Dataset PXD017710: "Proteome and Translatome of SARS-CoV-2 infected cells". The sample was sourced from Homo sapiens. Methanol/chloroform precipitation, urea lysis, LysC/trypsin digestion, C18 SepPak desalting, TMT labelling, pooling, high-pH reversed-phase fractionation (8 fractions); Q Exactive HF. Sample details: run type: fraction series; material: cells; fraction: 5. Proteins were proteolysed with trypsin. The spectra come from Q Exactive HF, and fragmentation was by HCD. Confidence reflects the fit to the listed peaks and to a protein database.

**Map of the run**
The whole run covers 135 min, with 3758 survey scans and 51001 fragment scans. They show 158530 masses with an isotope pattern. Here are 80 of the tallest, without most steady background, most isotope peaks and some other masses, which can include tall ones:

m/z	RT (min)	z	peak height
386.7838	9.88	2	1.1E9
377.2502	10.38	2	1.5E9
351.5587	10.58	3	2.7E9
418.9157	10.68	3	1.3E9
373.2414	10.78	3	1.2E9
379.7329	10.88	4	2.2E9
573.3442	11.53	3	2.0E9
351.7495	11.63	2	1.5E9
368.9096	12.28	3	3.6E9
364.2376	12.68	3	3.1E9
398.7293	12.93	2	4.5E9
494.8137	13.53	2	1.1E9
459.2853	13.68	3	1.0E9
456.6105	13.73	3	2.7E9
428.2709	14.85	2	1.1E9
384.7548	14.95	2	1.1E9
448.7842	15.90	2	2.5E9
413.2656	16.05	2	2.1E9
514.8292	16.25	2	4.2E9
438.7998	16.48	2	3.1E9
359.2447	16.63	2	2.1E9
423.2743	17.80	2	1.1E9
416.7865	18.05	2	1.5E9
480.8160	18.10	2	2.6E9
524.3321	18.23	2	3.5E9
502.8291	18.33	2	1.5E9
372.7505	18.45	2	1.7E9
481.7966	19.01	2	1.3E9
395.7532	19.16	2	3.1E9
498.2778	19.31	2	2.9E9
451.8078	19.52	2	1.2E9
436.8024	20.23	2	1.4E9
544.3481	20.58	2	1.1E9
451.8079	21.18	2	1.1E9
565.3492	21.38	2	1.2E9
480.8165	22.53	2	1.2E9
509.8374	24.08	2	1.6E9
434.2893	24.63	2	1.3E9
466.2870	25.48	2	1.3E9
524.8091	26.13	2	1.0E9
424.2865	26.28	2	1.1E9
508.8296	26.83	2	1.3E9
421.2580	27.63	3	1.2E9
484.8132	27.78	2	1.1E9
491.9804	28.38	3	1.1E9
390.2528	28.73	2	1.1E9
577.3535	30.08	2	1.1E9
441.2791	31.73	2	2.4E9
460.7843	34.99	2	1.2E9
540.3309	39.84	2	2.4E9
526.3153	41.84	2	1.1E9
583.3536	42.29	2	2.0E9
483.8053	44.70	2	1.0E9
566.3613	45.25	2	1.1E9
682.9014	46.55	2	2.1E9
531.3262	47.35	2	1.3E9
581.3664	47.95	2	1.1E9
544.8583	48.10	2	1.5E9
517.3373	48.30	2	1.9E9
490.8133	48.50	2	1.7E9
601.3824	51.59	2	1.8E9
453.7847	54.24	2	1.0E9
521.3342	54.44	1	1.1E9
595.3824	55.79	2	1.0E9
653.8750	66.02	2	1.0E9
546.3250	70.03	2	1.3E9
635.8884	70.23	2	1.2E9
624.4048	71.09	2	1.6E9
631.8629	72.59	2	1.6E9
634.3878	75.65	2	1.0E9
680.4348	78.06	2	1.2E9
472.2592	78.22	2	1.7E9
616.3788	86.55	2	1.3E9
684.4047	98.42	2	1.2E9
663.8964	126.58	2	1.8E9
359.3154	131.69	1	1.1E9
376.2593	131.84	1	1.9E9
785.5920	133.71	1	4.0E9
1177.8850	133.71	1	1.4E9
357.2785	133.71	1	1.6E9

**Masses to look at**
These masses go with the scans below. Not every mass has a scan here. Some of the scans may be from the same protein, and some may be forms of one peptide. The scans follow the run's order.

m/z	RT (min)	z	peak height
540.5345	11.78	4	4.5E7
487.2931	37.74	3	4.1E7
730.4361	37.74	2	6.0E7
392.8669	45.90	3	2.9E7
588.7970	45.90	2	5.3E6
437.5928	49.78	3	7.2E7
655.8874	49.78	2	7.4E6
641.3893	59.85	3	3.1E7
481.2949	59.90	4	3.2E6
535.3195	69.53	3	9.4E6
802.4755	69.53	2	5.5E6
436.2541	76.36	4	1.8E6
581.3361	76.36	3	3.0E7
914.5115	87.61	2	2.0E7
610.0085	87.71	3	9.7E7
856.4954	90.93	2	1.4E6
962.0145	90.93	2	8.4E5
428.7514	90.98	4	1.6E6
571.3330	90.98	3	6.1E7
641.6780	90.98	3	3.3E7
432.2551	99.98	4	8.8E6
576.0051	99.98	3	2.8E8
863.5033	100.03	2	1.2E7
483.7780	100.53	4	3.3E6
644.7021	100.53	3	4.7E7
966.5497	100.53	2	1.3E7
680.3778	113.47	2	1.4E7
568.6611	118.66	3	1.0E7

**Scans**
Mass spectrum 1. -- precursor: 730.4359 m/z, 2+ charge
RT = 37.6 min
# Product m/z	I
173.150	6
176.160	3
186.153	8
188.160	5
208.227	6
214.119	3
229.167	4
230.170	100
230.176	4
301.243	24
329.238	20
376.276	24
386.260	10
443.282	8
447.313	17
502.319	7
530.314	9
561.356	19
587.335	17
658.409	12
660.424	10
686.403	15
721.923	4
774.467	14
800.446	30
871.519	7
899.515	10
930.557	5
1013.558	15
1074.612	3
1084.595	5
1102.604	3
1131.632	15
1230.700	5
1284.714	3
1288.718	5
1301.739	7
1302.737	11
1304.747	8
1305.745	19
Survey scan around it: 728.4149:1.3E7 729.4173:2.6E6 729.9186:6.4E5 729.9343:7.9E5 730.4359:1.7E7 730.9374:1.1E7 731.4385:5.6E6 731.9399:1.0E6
Candidate: [TMT6plex]-VGGSGVNVNAK[TMT6plex], near certain, 99%
Annotated peaks: {"214.119": "int VN", "230.170": "whole tag", "301.243": "a1+", "329.238": "b1+", "376.276": "y1+", "386.260": "b2+", "443.282": "b3+", "447.313": "y2+", "502.319": "a4+", "530.314": "b4+", "561.356": "y3+", "587.335": "b5+", "658.409": "a6+", "660.424": "y4+", "686.403": "b6+", "721.923": "precursor-NH3++", "774.467": "y5+", "800.446": "b7+", "871.519": "a8+", "899.515": "b8+", "930.557": "y7+", "1013.558": "b9+", "1074.612": "y9+", "1084.595": "b10+", "1131.632": "y10+"}

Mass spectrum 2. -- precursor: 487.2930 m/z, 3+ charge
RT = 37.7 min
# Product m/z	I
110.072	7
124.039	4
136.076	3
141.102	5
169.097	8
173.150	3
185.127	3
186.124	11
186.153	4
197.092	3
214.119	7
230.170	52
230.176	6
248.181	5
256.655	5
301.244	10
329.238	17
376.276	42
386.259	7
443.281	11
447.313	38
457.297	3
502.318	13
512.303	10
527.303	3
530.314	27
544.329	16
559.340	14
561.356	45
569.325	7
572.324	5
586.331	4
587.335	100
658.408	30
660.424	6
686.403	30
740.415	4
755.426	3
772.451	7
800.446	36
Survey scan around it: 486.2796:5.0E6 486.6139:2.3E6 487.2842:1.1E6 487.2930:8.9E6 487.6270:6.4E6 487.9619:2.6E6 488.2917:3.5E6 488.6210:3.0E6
Same neutral mass as scan 1, in a different charge state and at about the same time. The peaks in common include that scan's b4+, b5+, b6+, b7+, y1+, y2+, y3+ and y4+.
Candidate: [TMT6plex]-VGGSGVNVNAK[TMT6plex], near certain, 99%
Annotated peaks: {"186.124": "int VN-CO", "214.119": "int VN", "230.170": "whole tag", "301.244": "a1+", "329.238": "b1+", "376.276": "y1+", "386.259": "b2+", "443.281": "b3+", "447.313": "y2+", "502.318": "a4+", "512.303": "b4-H2O+", "530.314": "b4+", "544.329": "y3-NH3+", "559.340": "a5+", "561.356": "y3+", "569.325": "b5-H2O+", "587.335": "b5+", "658.408": "a6+", "660.424": "y4+", "686.403": "b6+", "772.451": "a7+", "800.446": "b7+"}

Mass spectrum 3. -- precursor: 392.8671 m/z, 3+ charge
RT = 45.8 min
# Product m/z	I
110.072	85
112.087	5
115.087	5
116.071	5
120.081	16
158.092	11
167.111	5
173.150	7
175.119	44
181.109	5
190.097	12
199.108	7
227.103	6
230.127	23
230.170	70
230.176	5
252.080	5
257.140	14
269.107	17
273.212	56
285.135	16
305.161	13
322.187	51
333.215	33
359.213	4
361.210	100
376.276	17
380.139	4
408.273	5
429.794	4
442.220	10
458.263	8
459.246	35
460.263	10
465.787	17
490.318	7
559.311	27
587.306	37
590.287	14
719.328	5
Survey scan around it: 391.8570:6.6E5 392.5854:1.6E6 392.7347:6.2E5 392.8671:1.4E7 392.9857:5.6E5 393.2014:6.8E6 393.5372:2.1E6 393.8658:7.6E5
Candidate: [TMT6plex]-MPEMHFR, near certain, 99%
Annotated peaks: {"110.072": "Imm-H", "112.087": "Imm-R-NH3", "120.081": "Imm-F", "158.092": "y1-NH3+", "175.119": "y1+", "199.108": "int PE-CO", "227.103": "int PE", "230.127": "y3++", "230.170": "whole tag", "257.140": "int HF-CO", "269.107": "int MH", "285.135": "int HF", "305.161": "y2-NH3+", "322.187": "y2+", "333.215": "a1+", "361.210": "b1+", "442.220": "y3-NH3+", "458.263": "b2+", "459.246": "y3+", "559.311": "a3+", "587.306": "b3+", "590.287": "y4+", "719.328": "y5+"}

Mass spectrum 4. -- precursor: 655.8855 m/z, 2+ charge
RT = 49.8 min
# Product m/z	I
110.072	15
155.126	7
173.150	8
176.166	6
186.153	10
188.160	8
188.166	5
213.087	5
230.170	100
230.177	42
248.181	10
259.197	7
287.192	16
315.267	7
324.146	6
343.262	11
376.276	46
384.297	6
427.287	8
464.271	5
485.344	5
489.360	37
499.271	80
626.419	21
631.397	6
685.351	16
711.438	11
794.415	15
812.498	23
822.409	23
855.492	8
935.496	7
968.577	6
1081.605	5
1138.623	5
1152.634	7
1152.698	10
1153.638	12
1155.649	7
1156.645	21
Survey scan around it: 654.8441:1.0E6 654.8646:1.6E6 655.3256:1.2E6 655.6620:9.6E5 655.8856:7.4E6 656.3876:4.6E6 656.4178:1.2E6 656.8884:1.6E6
Candidate: [TMT6plex]-GPDWHLK[TMT6plex], near certain, 99%
Annotated peaks: {"110.072": "Imm-H", "213.087": "int PD", "230.170": "whole tag", "259.197": "a1+", "287.192": "b1+", "324.146": "int WH", "376.276": "y1+", "464.271": "y5++", "489.360": "y2+", "499.271": "b3+", "626.419": "y3+", "685.351": "b4+", "794.415": "a5+", "812.498": "y4+", "822.409": "b5+", "935.496": "b6+"}

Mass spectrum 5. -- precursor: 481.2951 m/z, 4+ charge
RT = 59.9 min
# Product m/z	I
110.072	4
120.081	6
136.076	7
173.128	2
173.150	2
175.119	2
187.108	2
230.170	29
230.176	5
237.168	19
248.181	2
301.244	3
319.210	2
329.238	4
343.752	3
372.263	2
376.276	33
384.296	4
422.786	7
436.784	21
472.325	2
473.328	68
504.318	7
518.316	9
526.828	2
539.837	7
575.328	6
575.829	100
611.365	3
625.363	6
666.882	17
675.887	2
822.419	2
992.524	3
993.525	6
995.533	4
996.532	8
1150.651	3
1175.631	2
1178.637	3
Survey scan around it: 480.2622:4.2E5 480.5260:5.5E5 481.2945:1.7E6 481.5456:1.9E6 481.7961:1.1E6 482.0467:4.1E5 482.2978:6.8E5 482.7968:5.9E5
Candidate: [TMT6plex]-VK[TMT6plex]GEYDVTVPK[TMT6plex], near certain, 99%
Annotated peaks: {"136.076": "Imm-Y", "230.170": "whole tag", "237.168": "y2++", "301.244": "a1+", "329.238": "b1+", "343.752": "b2++", "372.263": "b3++", "376.276": "y1+", "436.784": "b4++", "473.328": "y2+", "518.316": "b5++", "575.829": "b6++", "625.363": "b7++", "666.882": "b8-H2O++", "675.887": "b8++", "1150.651": "b6+"}

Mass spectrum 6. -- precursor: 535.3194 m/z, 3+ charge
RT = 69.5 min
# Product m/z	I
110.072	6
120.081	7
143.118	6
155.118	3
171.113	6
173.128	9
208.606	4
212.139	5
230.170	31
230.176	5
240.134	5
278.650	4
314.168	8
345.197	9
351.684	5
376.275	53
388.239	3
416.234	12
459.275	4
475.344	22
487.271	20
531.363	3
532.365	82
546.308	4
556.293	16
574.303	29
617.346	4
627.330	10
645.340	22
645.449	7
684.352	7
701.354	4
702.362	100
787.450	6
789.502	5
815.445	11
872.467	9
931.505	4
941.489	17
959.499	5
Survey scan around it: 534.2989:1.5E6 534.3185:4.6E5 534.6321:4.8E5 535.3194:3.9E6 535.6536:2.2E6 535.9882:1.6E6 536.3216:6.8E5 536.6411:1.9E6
Candidate: [TMT6plex]-DAASAGLGSIGVK[TMT6plex], near certain, 99%
Annotated peaks: {"143.118": "int GL-CO", "171.113": "int GL", "230.170": "whole tag", "345.197": "b1+", "376.275": "y1+", "388.239": "a2+", "416.234": "b2+", "459.275": "a3+", "475.344": "y2+", "487.271": "b3+", "532.365": "y3+", "546.308": "a4+", "556.293": "b4-H2O+", "574.303": "b4+", "617.346": "a5+", "627.330": "b5-H2O+", "645.340": "b5+", "645.449": "y4+", "684.352": "b6-H2O+", "702.362": "b6+", "787.450": "a7+", "789.502": "y6+", "815.445": "b7+", "872.467": "b8+", "931.505": "a9+", "941.489": "b9-H2O+", "959.499": "b9+"}

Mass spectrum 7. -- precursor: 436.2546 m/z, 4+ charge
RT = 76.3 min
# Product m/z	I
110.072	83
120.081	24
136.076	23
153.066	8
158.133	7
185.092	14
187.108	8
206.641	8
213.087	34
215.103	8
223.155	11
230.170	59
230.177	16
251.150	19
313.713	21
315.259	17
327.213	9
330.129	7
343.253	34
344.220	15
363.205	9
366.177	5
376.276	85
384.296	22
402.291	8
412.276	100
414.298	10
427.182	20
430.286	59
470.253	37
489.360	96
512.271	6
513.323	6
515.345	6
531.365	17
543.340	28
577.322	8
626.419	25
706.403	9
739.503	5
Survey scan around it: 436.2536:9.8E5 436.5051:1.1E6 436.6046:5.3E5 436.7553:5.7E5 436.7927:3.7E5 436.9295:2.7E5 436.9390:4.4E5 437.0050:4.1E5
Candidate: [TMT6plex]-ISM[Oxidation]PDVDLHLK[TMT6plex], near certain, 99%
Annotated peaks: {"110.072": "Imm-H", "185.092": "int PD-CO", "187.108": "int DV-CO", "213.087": "int PD", "215.103": "int DV", "223.155": "int LH-CO", "230.170": "whole tag", "251.150": "int LH", "313.713": "y3++", "315.259": "a1+", "330.129": "int DVD", "343.253": "b1+", "366.177": "int DLH", "376.276": "y1+", "402.291": "a2+", "412.276": "b2-H2O+", "427.182": "int PDVD", "430.286": "b2+", "489.360": "y2+", "513.323": "b3-CH4SO+", "577.322": "b3+", "626.419": "y3+", "739.503": "y4+"}

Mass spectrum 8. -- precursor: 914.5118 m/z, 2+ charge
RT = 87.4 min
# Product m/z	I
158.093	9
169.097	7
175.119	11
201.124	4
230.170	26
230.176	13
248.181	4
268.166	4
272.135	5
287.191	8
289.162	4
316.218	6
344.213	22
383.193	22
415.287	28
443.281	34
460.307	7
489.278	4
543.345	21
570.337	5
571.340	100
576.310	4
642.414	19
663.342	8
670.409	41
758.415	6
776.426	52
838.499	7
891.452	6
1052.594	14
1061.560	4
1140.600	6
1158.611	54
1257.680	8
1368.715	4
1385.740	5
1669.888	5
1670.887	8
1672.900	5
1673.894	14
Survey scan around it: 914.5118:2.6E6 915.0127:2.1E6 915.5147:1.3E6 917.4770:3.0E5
Candidate: [TMT6plex]-GGVQVPAVDISSSLGGR, near certain, 99%
Annotated peaks: {"158.093": "y1-NH3+", "169.097": "int PA", "175.119": "y1+", "201.124": "int IS", "230.170": "whole tag", "268.166": "int VPA", "272.135": "y3-NH3+", "287.191": "b1+", "289.162": "y3+", "316.218": "a2+", "344.213": "b2+", "383.193": "int PAVD", "415.287": "a3+", "443.281": "b3+", "489.278": "y5+", "543.345": "a4+", "571.340": "b4+", "576.310": "y6+", "642.414": "a5+", "663.342": "y7+", "670.409": "b5+", "758.415": "y8-H2O+", "776.426": "y8+", "838.499": "b7+", "891.452": "y9+", "1052.594": "b9+", "1061.560": "y11+", "1140.600": "y12-H2O+", "1158.611": "y12+", "1257.680": "y13+", "1368.715": "y14-NH3+", "1385.740": "y14+"}

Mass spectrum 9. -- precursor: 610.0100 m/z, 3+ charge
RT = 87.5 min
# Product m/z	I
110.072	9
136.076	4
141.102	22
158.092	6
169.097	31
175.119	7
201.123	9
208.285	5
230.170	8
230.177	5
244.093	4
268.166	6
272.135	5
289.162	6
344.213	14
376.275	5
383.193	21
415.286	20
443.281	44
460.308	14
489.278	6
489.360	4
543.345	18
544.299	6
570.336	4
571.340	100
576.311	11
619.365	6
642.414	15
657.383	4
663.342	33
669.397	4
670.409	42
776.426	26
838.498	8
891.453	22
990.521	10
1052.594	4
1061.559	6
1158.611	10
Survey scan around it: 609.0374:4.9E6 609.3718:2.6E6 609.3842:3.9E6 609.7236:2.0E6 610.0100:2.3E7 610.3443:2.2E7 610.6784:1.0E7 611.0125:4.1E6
The same neutral mass as scan 8, at another charge and at about the same time. Shared peaks include scan 8's y3+, y5+, y6+, y7+, y8+, y9+, y11+ and y12+.
Candidate: [TMT6plex]-GGVQVPAVDISSSLGGR, near certain, 99%
Annotated peaks: {"141.102": "int PA-CO", "158.092": "y1-NH3+", "169.097": "int PA", "175.119": "y1+", "201.123": "int IS", "230.170": "whole tag", "268.166": "int VPA", "272.135": "y3-NH3+", "289.162": "y3+", "344.213": "b2+", "383.193": "int PAVD", "415.286": "a3+", "443.281": "b3+", "489.278": "y5+", "543.345": "a4+", "571.340": "b4+", "576.311": "y6+", "642.414": "a5+", "663.342": "y7+", "670.409": "b5+", "776.426": "y8+", "838.498": "b7+", "891.453": "y9+", "990.521": "y10+", "1052.594": "b9+", "1061.559": "y11+", "1158.611": "y12+"}

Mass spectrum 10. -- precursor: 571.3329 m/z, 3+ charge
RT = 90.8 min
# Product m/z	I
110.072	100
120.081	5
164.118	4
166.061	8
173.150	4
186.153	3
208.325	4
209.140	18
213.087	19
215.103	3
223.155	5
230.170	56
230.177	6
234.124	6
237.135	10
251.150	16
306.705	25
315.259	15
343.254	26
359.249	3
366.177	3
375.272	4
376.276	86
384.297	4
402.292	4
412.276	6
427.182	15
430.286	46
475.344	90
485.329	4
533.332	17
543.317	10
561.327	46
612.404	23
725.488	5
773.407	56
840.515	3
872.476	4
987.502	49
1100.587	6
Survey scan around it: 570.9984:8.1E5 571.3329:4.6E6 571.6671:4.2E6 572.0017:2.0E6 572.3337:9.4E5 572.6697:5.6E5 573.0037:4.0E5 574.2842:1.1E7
Candidate: [TMT6plex]-ISMPDVDLHVK[TMT6plex], near certain, 99%
Annotated peaks: {"110.072": "Imm-H", "209.140": "int HV-CO", "213.087": "int PD", "215.103": "int DV", "223.155": "int LH-CO", "230.170": "whole tag", "237.135": "int HV", "251.150": "int LH", "306.705": "y3++", "315.259": "a1+", "343.254": "b1+", "359.249": "y1-NH3+", "366.177": "int DLH", "376.276": "y1+", "402.292": "a2+", "412.276": "b2-H2O+", "427.182": "int PDVD", "430.286": "b2+", "475.344": "y2+", "533.332": "a3+", "543.317": "b3-H2O+", "561.327": "b3+", "612.404": "y3+", "725.488": "y4+", "773.407": "b5+", "840.515": "y5+", "872.476": "b6+", "987.502": "b7+", "1100.587": "b8+"}

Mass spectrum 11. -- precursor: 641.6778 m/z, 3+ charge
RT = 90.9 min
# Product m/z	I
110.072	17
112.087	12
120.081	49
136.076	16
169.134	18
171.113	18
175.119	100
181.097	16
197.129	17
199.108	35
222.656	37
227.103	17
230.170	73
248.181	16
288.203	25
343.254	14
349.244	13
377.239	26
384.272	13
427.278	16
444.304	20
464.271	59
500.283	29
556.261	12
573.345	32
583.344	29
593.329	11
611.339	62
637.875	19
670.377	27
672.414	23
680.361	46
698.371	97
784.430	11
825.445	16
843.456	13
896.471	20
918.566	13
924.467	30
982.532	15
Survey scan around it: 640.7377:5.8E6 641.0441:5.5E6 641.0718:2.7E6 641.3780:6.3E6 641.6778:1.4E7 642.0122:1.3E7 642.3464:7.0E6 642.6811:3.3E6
Candidate: [TMT6plex]-FSFSPEPTLEDIRR, near certain, 99%
Annotated peaks: {"112.087": "Imm-R-NH3", "120.081": "Imm-F", "171.113": "int PT-CO", "175.119": "y1+", "181.097": "int PT-H2O", "199.108": "int PT", "222.656": "y3++", "227.103": "int PE", "230.170": "whole tag", "349.244": "a1+", "377.239": "b1+", "427.278": "y3-NH3+", "444.304": "y3+", "464.271": "b2+", "500.283": "y8++", "556.261": "int PTLED", "583.344": "a3+", "593.329": "b3-H2O+", "611.339": "b3+", "670.377": "a4+", "680.361": "b4-H2O+", "698.371": "b4+", "784.430": "y6-NH3+", "896.471": "a6+", "924.467": "b6+", "982.532": "y8-NH3+"}

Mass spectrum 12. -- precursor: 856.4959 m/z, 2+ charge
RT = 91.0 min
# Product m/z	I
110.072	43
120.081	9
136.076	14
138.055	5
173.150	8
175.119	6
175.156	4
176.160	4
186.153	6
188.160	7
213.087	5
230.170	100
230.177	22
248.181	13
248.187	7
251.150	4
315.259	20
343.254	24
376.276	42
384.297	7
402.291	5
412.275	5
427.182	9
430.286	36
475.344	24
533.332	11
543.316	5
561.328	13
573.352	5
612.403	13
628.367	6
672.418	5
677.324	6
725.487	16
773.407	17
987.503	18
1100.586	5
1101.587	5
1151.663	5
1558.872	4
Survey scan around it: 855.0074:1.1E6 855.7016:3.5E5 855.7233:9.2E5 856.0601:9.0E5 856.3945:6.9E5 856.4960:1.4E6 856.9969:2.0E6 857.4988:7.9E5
The same neutral mass as scan 10, at another charge and at about the same time. The peaks in common include that scan's b3+, b5+, b7+, b8+, y1+, y2+, y3+ and y4+.
Candidate: [TMT6plex]-ISMPDVDLHVK[TMT6plex], near certain, 99%
Annotated peaks: {"110.072": "Imm-H", "213.087": "int PD", "230.170": "whole tag", "251.150": "int LH", "315.259": "a1+", "343.254": "b1+", "376.276": "y1+", "402.291": "a2+", "412.275": "b2-H2O+", "427.182": "int PDVD", "430.286": "b2+", "475.344": "y2+", "533.332": "a3+", "543.316": "b3-H2O+", "561.328": "b3+", "612.403": "y3+", "677.324": "int PDVDLH", "725.487": "y4+", "773.407": "b5+", "987.503": "b7+", "1100.586": "b8+", "1101.587": "b8+ iso1", "1151.663": "y8+"}

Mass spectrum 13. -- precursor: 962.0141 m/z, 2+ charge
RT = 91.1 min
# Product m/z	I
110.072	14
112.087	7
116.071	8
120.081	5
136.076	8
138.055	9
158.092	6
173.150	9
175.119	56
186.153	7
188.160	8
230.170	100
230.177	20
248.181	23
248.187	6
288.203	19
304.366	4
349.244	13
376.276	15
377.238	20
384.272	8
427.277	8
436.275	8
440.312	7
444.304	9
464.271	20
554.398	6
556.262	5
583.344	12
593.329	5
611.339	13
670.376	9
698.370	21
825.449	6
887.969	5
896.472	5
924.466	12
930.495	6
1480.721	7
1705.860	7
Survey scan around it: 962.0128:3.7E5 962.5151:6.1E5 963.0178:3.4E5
Same neutral mass as scan 11, at another charge and at about the same time. Shared peaks include scan 11's b1+, b2+, b3+, b4+, b6+, y1+ and y3+.
Candidate: [TMT6plex]-FSFSPEPTLEDIRR, near certain, 99%
Annotated peaks: {"112.087": "Imm-R-NH3", "120.081": "Imm-F", "158.092": "y1-NH3+", "175.119": "y1+", "230.170": "whole tag", "349.244": "a1+", "377.238": "b1+", "427.277": "y3-NH3+", "436.275": "a2+", "444.304": "y3+", "464.271": "b2+", "556.262": "int PTLED", "583.344": "a3+", "593.329": "b3-H2O+", "611.339": "b3+", "670.376": "a4+", "698.370": "b4+", "896.472": "a6+", "924.466": "b6+"}

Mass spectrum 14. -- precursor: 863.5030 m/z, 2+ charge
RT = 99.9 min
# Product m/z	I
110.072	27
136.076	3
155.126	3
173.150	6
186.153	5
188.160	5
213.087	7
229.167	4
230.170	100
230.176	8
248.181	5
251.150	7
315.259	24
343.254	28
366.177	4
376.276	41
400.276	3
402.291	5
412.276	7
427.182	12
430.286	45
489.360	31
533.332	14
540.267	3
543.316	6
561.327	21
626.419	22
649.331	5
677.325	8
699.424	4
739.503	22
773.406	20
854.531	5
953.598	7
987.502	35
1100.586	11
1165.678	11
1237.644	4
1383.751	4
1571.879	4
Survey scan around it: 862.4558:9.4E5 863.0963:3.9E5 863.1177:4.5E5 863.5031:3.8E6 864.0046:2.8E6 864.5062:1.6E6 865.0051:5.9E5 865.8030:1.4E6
Against scan 7, the neutral mass is about 16.00 Da lighter. The peaks in common include scan 7's b1+, b2+, y1+, y2+, y3+ and y4+. Moved by the same mass: scan 7's b3+ to 561.327.
Candidate: [TMT6plex]-ISMPDVDLHLK[TMT6plex], near certain, 99%
Annotated peaks: {"110.072": "Imm-H", "213.087": "int PD", "230.170": "whole tag", "251.150": "int LH", "315.259": "a1+", "343.254": "b1+", "366.177": "int DLH", "376.276": "y1+", "402.291": "a2+", "412.276": "b2-H2O+", "427.182": "int PDVD", "430.286": "b2+", "489.360": "y2+", "533.332": "a3+", "540.267": "int PDVDL", "543.316": "b3-H2O+", "561.327": "b3+", "626.419": "y3+", "677.325": "int PDVDLH", "739.503": "y4+", "773.406": "b5+", "854.531": "y5+", "953.598": "y6+", "987.502": "b7+", "1100.586": "b8+", "1165.678": "y8+", "1237.644": "b9+", "1383.751": "y10+"}

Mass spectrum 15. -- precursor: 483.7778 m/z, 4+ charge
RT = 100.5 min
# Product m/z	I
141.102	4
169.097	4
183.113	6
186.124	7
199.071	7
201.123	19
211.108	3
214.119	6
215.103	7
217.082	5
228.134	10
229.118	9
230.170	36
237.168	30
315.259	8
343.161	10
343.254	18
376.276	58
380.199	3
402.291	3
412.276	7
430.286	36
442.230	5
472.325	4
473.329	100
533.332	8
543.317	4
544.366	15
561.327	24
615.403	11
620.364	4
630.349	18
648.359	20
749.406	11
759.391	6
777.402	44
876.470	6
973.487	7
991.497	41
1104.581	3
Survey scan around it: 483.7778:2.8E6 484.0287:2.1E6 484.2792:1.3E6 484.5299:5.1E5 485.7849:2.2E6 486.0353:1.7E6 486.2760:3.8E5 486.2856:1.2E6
Candidate: [TMT6plex]-ISMSEVDLNVAAPK[TMT6plex], near certain, 99%
Annotated peaks: {"141.102": "int AP-CO", "169.097": "int AP", "186.124": "int NV-CO", "199.071": "int SE-H2O", "201.123": "int EV-CO", "211.108": "int EV-H2O", "214.119": "int NV", "215.103": "int VD", "217.082": "int SE", "228.134": "int LN", "229.118": "int EV", "230.170": "whole tag", "237.168": "y2++", "315.259": "a1+", "343.161": "int DLN", "343.254": "b1+", "376.276": "y1+", "402.291": "a2+", "412.276": "b2-H2O+", "430.286": "b2+", "442.230": "int VDLN", "473.329": "y2+", "533.332": "a3+", "543.317": "b3-H2O+", "544.366": "y3+", "561.327": "b3+", "615.403": "y4+", "620.364": "a4+", "630.349": "b4-H2O+", "648.359": "b4+", "749.406": "a5+", "759.391": "b5-H2O+", "777.402": "b5+", "876.470": "b6+", "973.487": "b7-H2O+", "991.497": "b7+", "1104.581": "b8+"}

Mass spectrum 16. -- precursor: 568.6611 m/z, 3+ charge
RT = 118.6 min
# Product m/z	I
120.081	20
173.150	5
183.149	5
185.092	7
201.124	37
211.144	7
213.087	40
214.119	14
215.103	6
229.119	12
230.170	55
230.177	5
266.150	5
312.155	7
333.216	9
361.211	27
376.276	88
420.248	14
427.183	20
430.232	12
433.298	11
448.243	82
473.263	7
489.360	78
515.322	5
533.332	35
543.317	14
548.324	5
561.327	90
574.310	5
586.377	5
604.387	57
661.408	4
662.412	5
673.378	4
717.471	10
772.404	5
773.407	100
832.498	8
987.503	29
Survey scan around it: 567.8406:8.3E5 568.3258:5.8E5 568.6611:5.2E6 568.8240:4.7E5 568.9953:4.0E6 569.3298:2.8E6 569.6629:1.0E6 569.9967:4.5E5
Candidate: [TMT6plex]-MSLPDVDLDLK[TMT6plex], near certain, 99%
Annotated peaks: {"183.149": "int LP-CO", "185.092": "int PD-CO", "201.124": "int SL", "211.144": "int LP", "213.087": "int PD", "215.103": "int DV", "229.119": "int DL", "230.170": "whole tag", "312.155": "int PDV", "333.216": "a1+", "361.211": "b1+", "376.276": "y1+", "420.248": "a2+", "427.183": "int PDVD", "430.232": "b2-H2O+", "448.243": "b2+", "489.360": "y2+", "533.332": "a3+", "543.317": "b3-H2O+", "561.327": "b3+", "586.377": "y3-H2O+", "604.387": "y3+", "717.471": "y4+", "773.407": "b5+", "832.498": "y5+", "987.503": "b7+"}

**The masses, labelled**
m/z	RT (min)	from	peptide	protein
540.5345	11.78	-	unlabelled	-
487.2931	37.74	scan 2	[TMT6plex]-VGGSGVNVNAK[TMT6plex]	AHNAK
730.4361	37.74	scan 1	[TMT6plex]-VGGSGVNVNAK[TMT6plex]	AHNAK
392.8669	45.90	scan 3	[TMT6plex]-MPEMHFR	AHNAK
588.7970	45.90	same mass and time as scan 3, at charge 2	[TMT6plex]-MPEMHFR	AHNAK
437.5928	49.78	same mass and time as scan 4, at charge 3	[TMT6plex]-GPDWHLK[TMT6plex]	AHNAK
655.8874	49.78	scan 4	[TMT6plex]-GPDWHLK[TMT6plex]	AHNAK
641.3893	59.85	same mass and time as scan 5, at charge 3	[TMT6plex]-VK[TMT6plex]GEYDVTVPK[TMT6plex]	AHNAK
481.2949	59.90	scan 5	[TMT6plex]-VK[TMT6plex]GEYDVTVPK[TMT6plex]	AHNAK
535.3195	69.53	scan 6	[TMT6plex]-DAASAGLGSIGVK[TMT6plex]	SCAF1
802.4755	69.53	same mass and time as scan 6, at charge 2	[TMT6plex]-DAASAGLGSIGVK[TMT6plex]	SCAF1
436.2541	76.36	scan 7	[TMT6plex]-ISM[Oxidation]PDVDLHLK[TMT6plex]	AHNAK
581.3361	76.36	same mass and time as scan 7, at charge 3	[TMT6plex]-ISM[Oxidation]PDVDLHLK[TMT6plex]	AHNAK
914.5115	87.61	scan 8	[TMT6plex]-GGVQVPAVDISSSLGGR	AHNAK
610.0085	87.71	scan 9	[TMT6plex]-GGVQVPAVDISSSLGGR	AHNAK
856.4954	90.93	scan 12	[TMT6plex]-ISMPDVDLHVK[TMT6plex]	AHNAK
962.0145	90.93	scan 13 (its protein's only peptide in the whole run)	[TMT6plex]-FSFSPEPTLEDIRR	DCTPP1 (rests on one peptide)
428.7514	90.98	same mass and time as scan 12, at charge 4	[TMT6plex]-ISMPDVDLHVK[TMT6plex]	AHNAK
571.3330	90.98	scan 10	[TMT6plex]-ISMPDVDLHVK[TMT6plex]	AHNAK
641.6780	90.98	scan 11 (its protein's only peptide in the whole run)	[TMT6plex]-FSFSPEPTLEDIRR	DCTPP1 (rests on one peptide)
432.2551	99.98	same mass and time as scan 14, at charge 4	[TMT6plex]-ISMPDVDLHLK[TMT6plex]	AHNAK
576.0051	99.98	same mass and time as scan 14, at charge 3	[TMT6plex]-ISMPDVDLHLK[TMT6plex]	AHNAK
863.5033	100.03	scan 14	[TMT6plex]-ISMPDVDLHLK[TMT6plex]	AHNAK
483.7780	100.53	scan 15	[TMT6plex]-ISMSEVDLNVAAPK[TMT6plex]	AHNAK
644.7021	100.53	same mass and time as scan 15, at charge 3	[TMT6plex]-ISMSEVDLNVAAPK[TMT6plex]	AHNAK
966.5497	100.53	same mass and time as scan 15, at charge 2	[TMT6plex]-ISMSEVDLNVAAPK[TMT6plex]	AHNAK
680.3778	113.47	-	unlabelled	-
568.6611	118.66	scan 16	[TMT6plex]-MSLPDVDLDLK[TMT6plex]	AHNAK

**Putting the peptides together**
- Scans 1, 2, 3, 4, 5, 7, 8, 9, 10, 12, 14, 15 and 16: 9 peptides of Neuroblast differentiation-associated protein AHNAK (AHNAK, Q09666). These scans cover residues 253-263, 271-287, 569-582, 697-707, 711-721, 742-748, 818-828, 1057-1063 and 1067-1077 of its 5890 residues.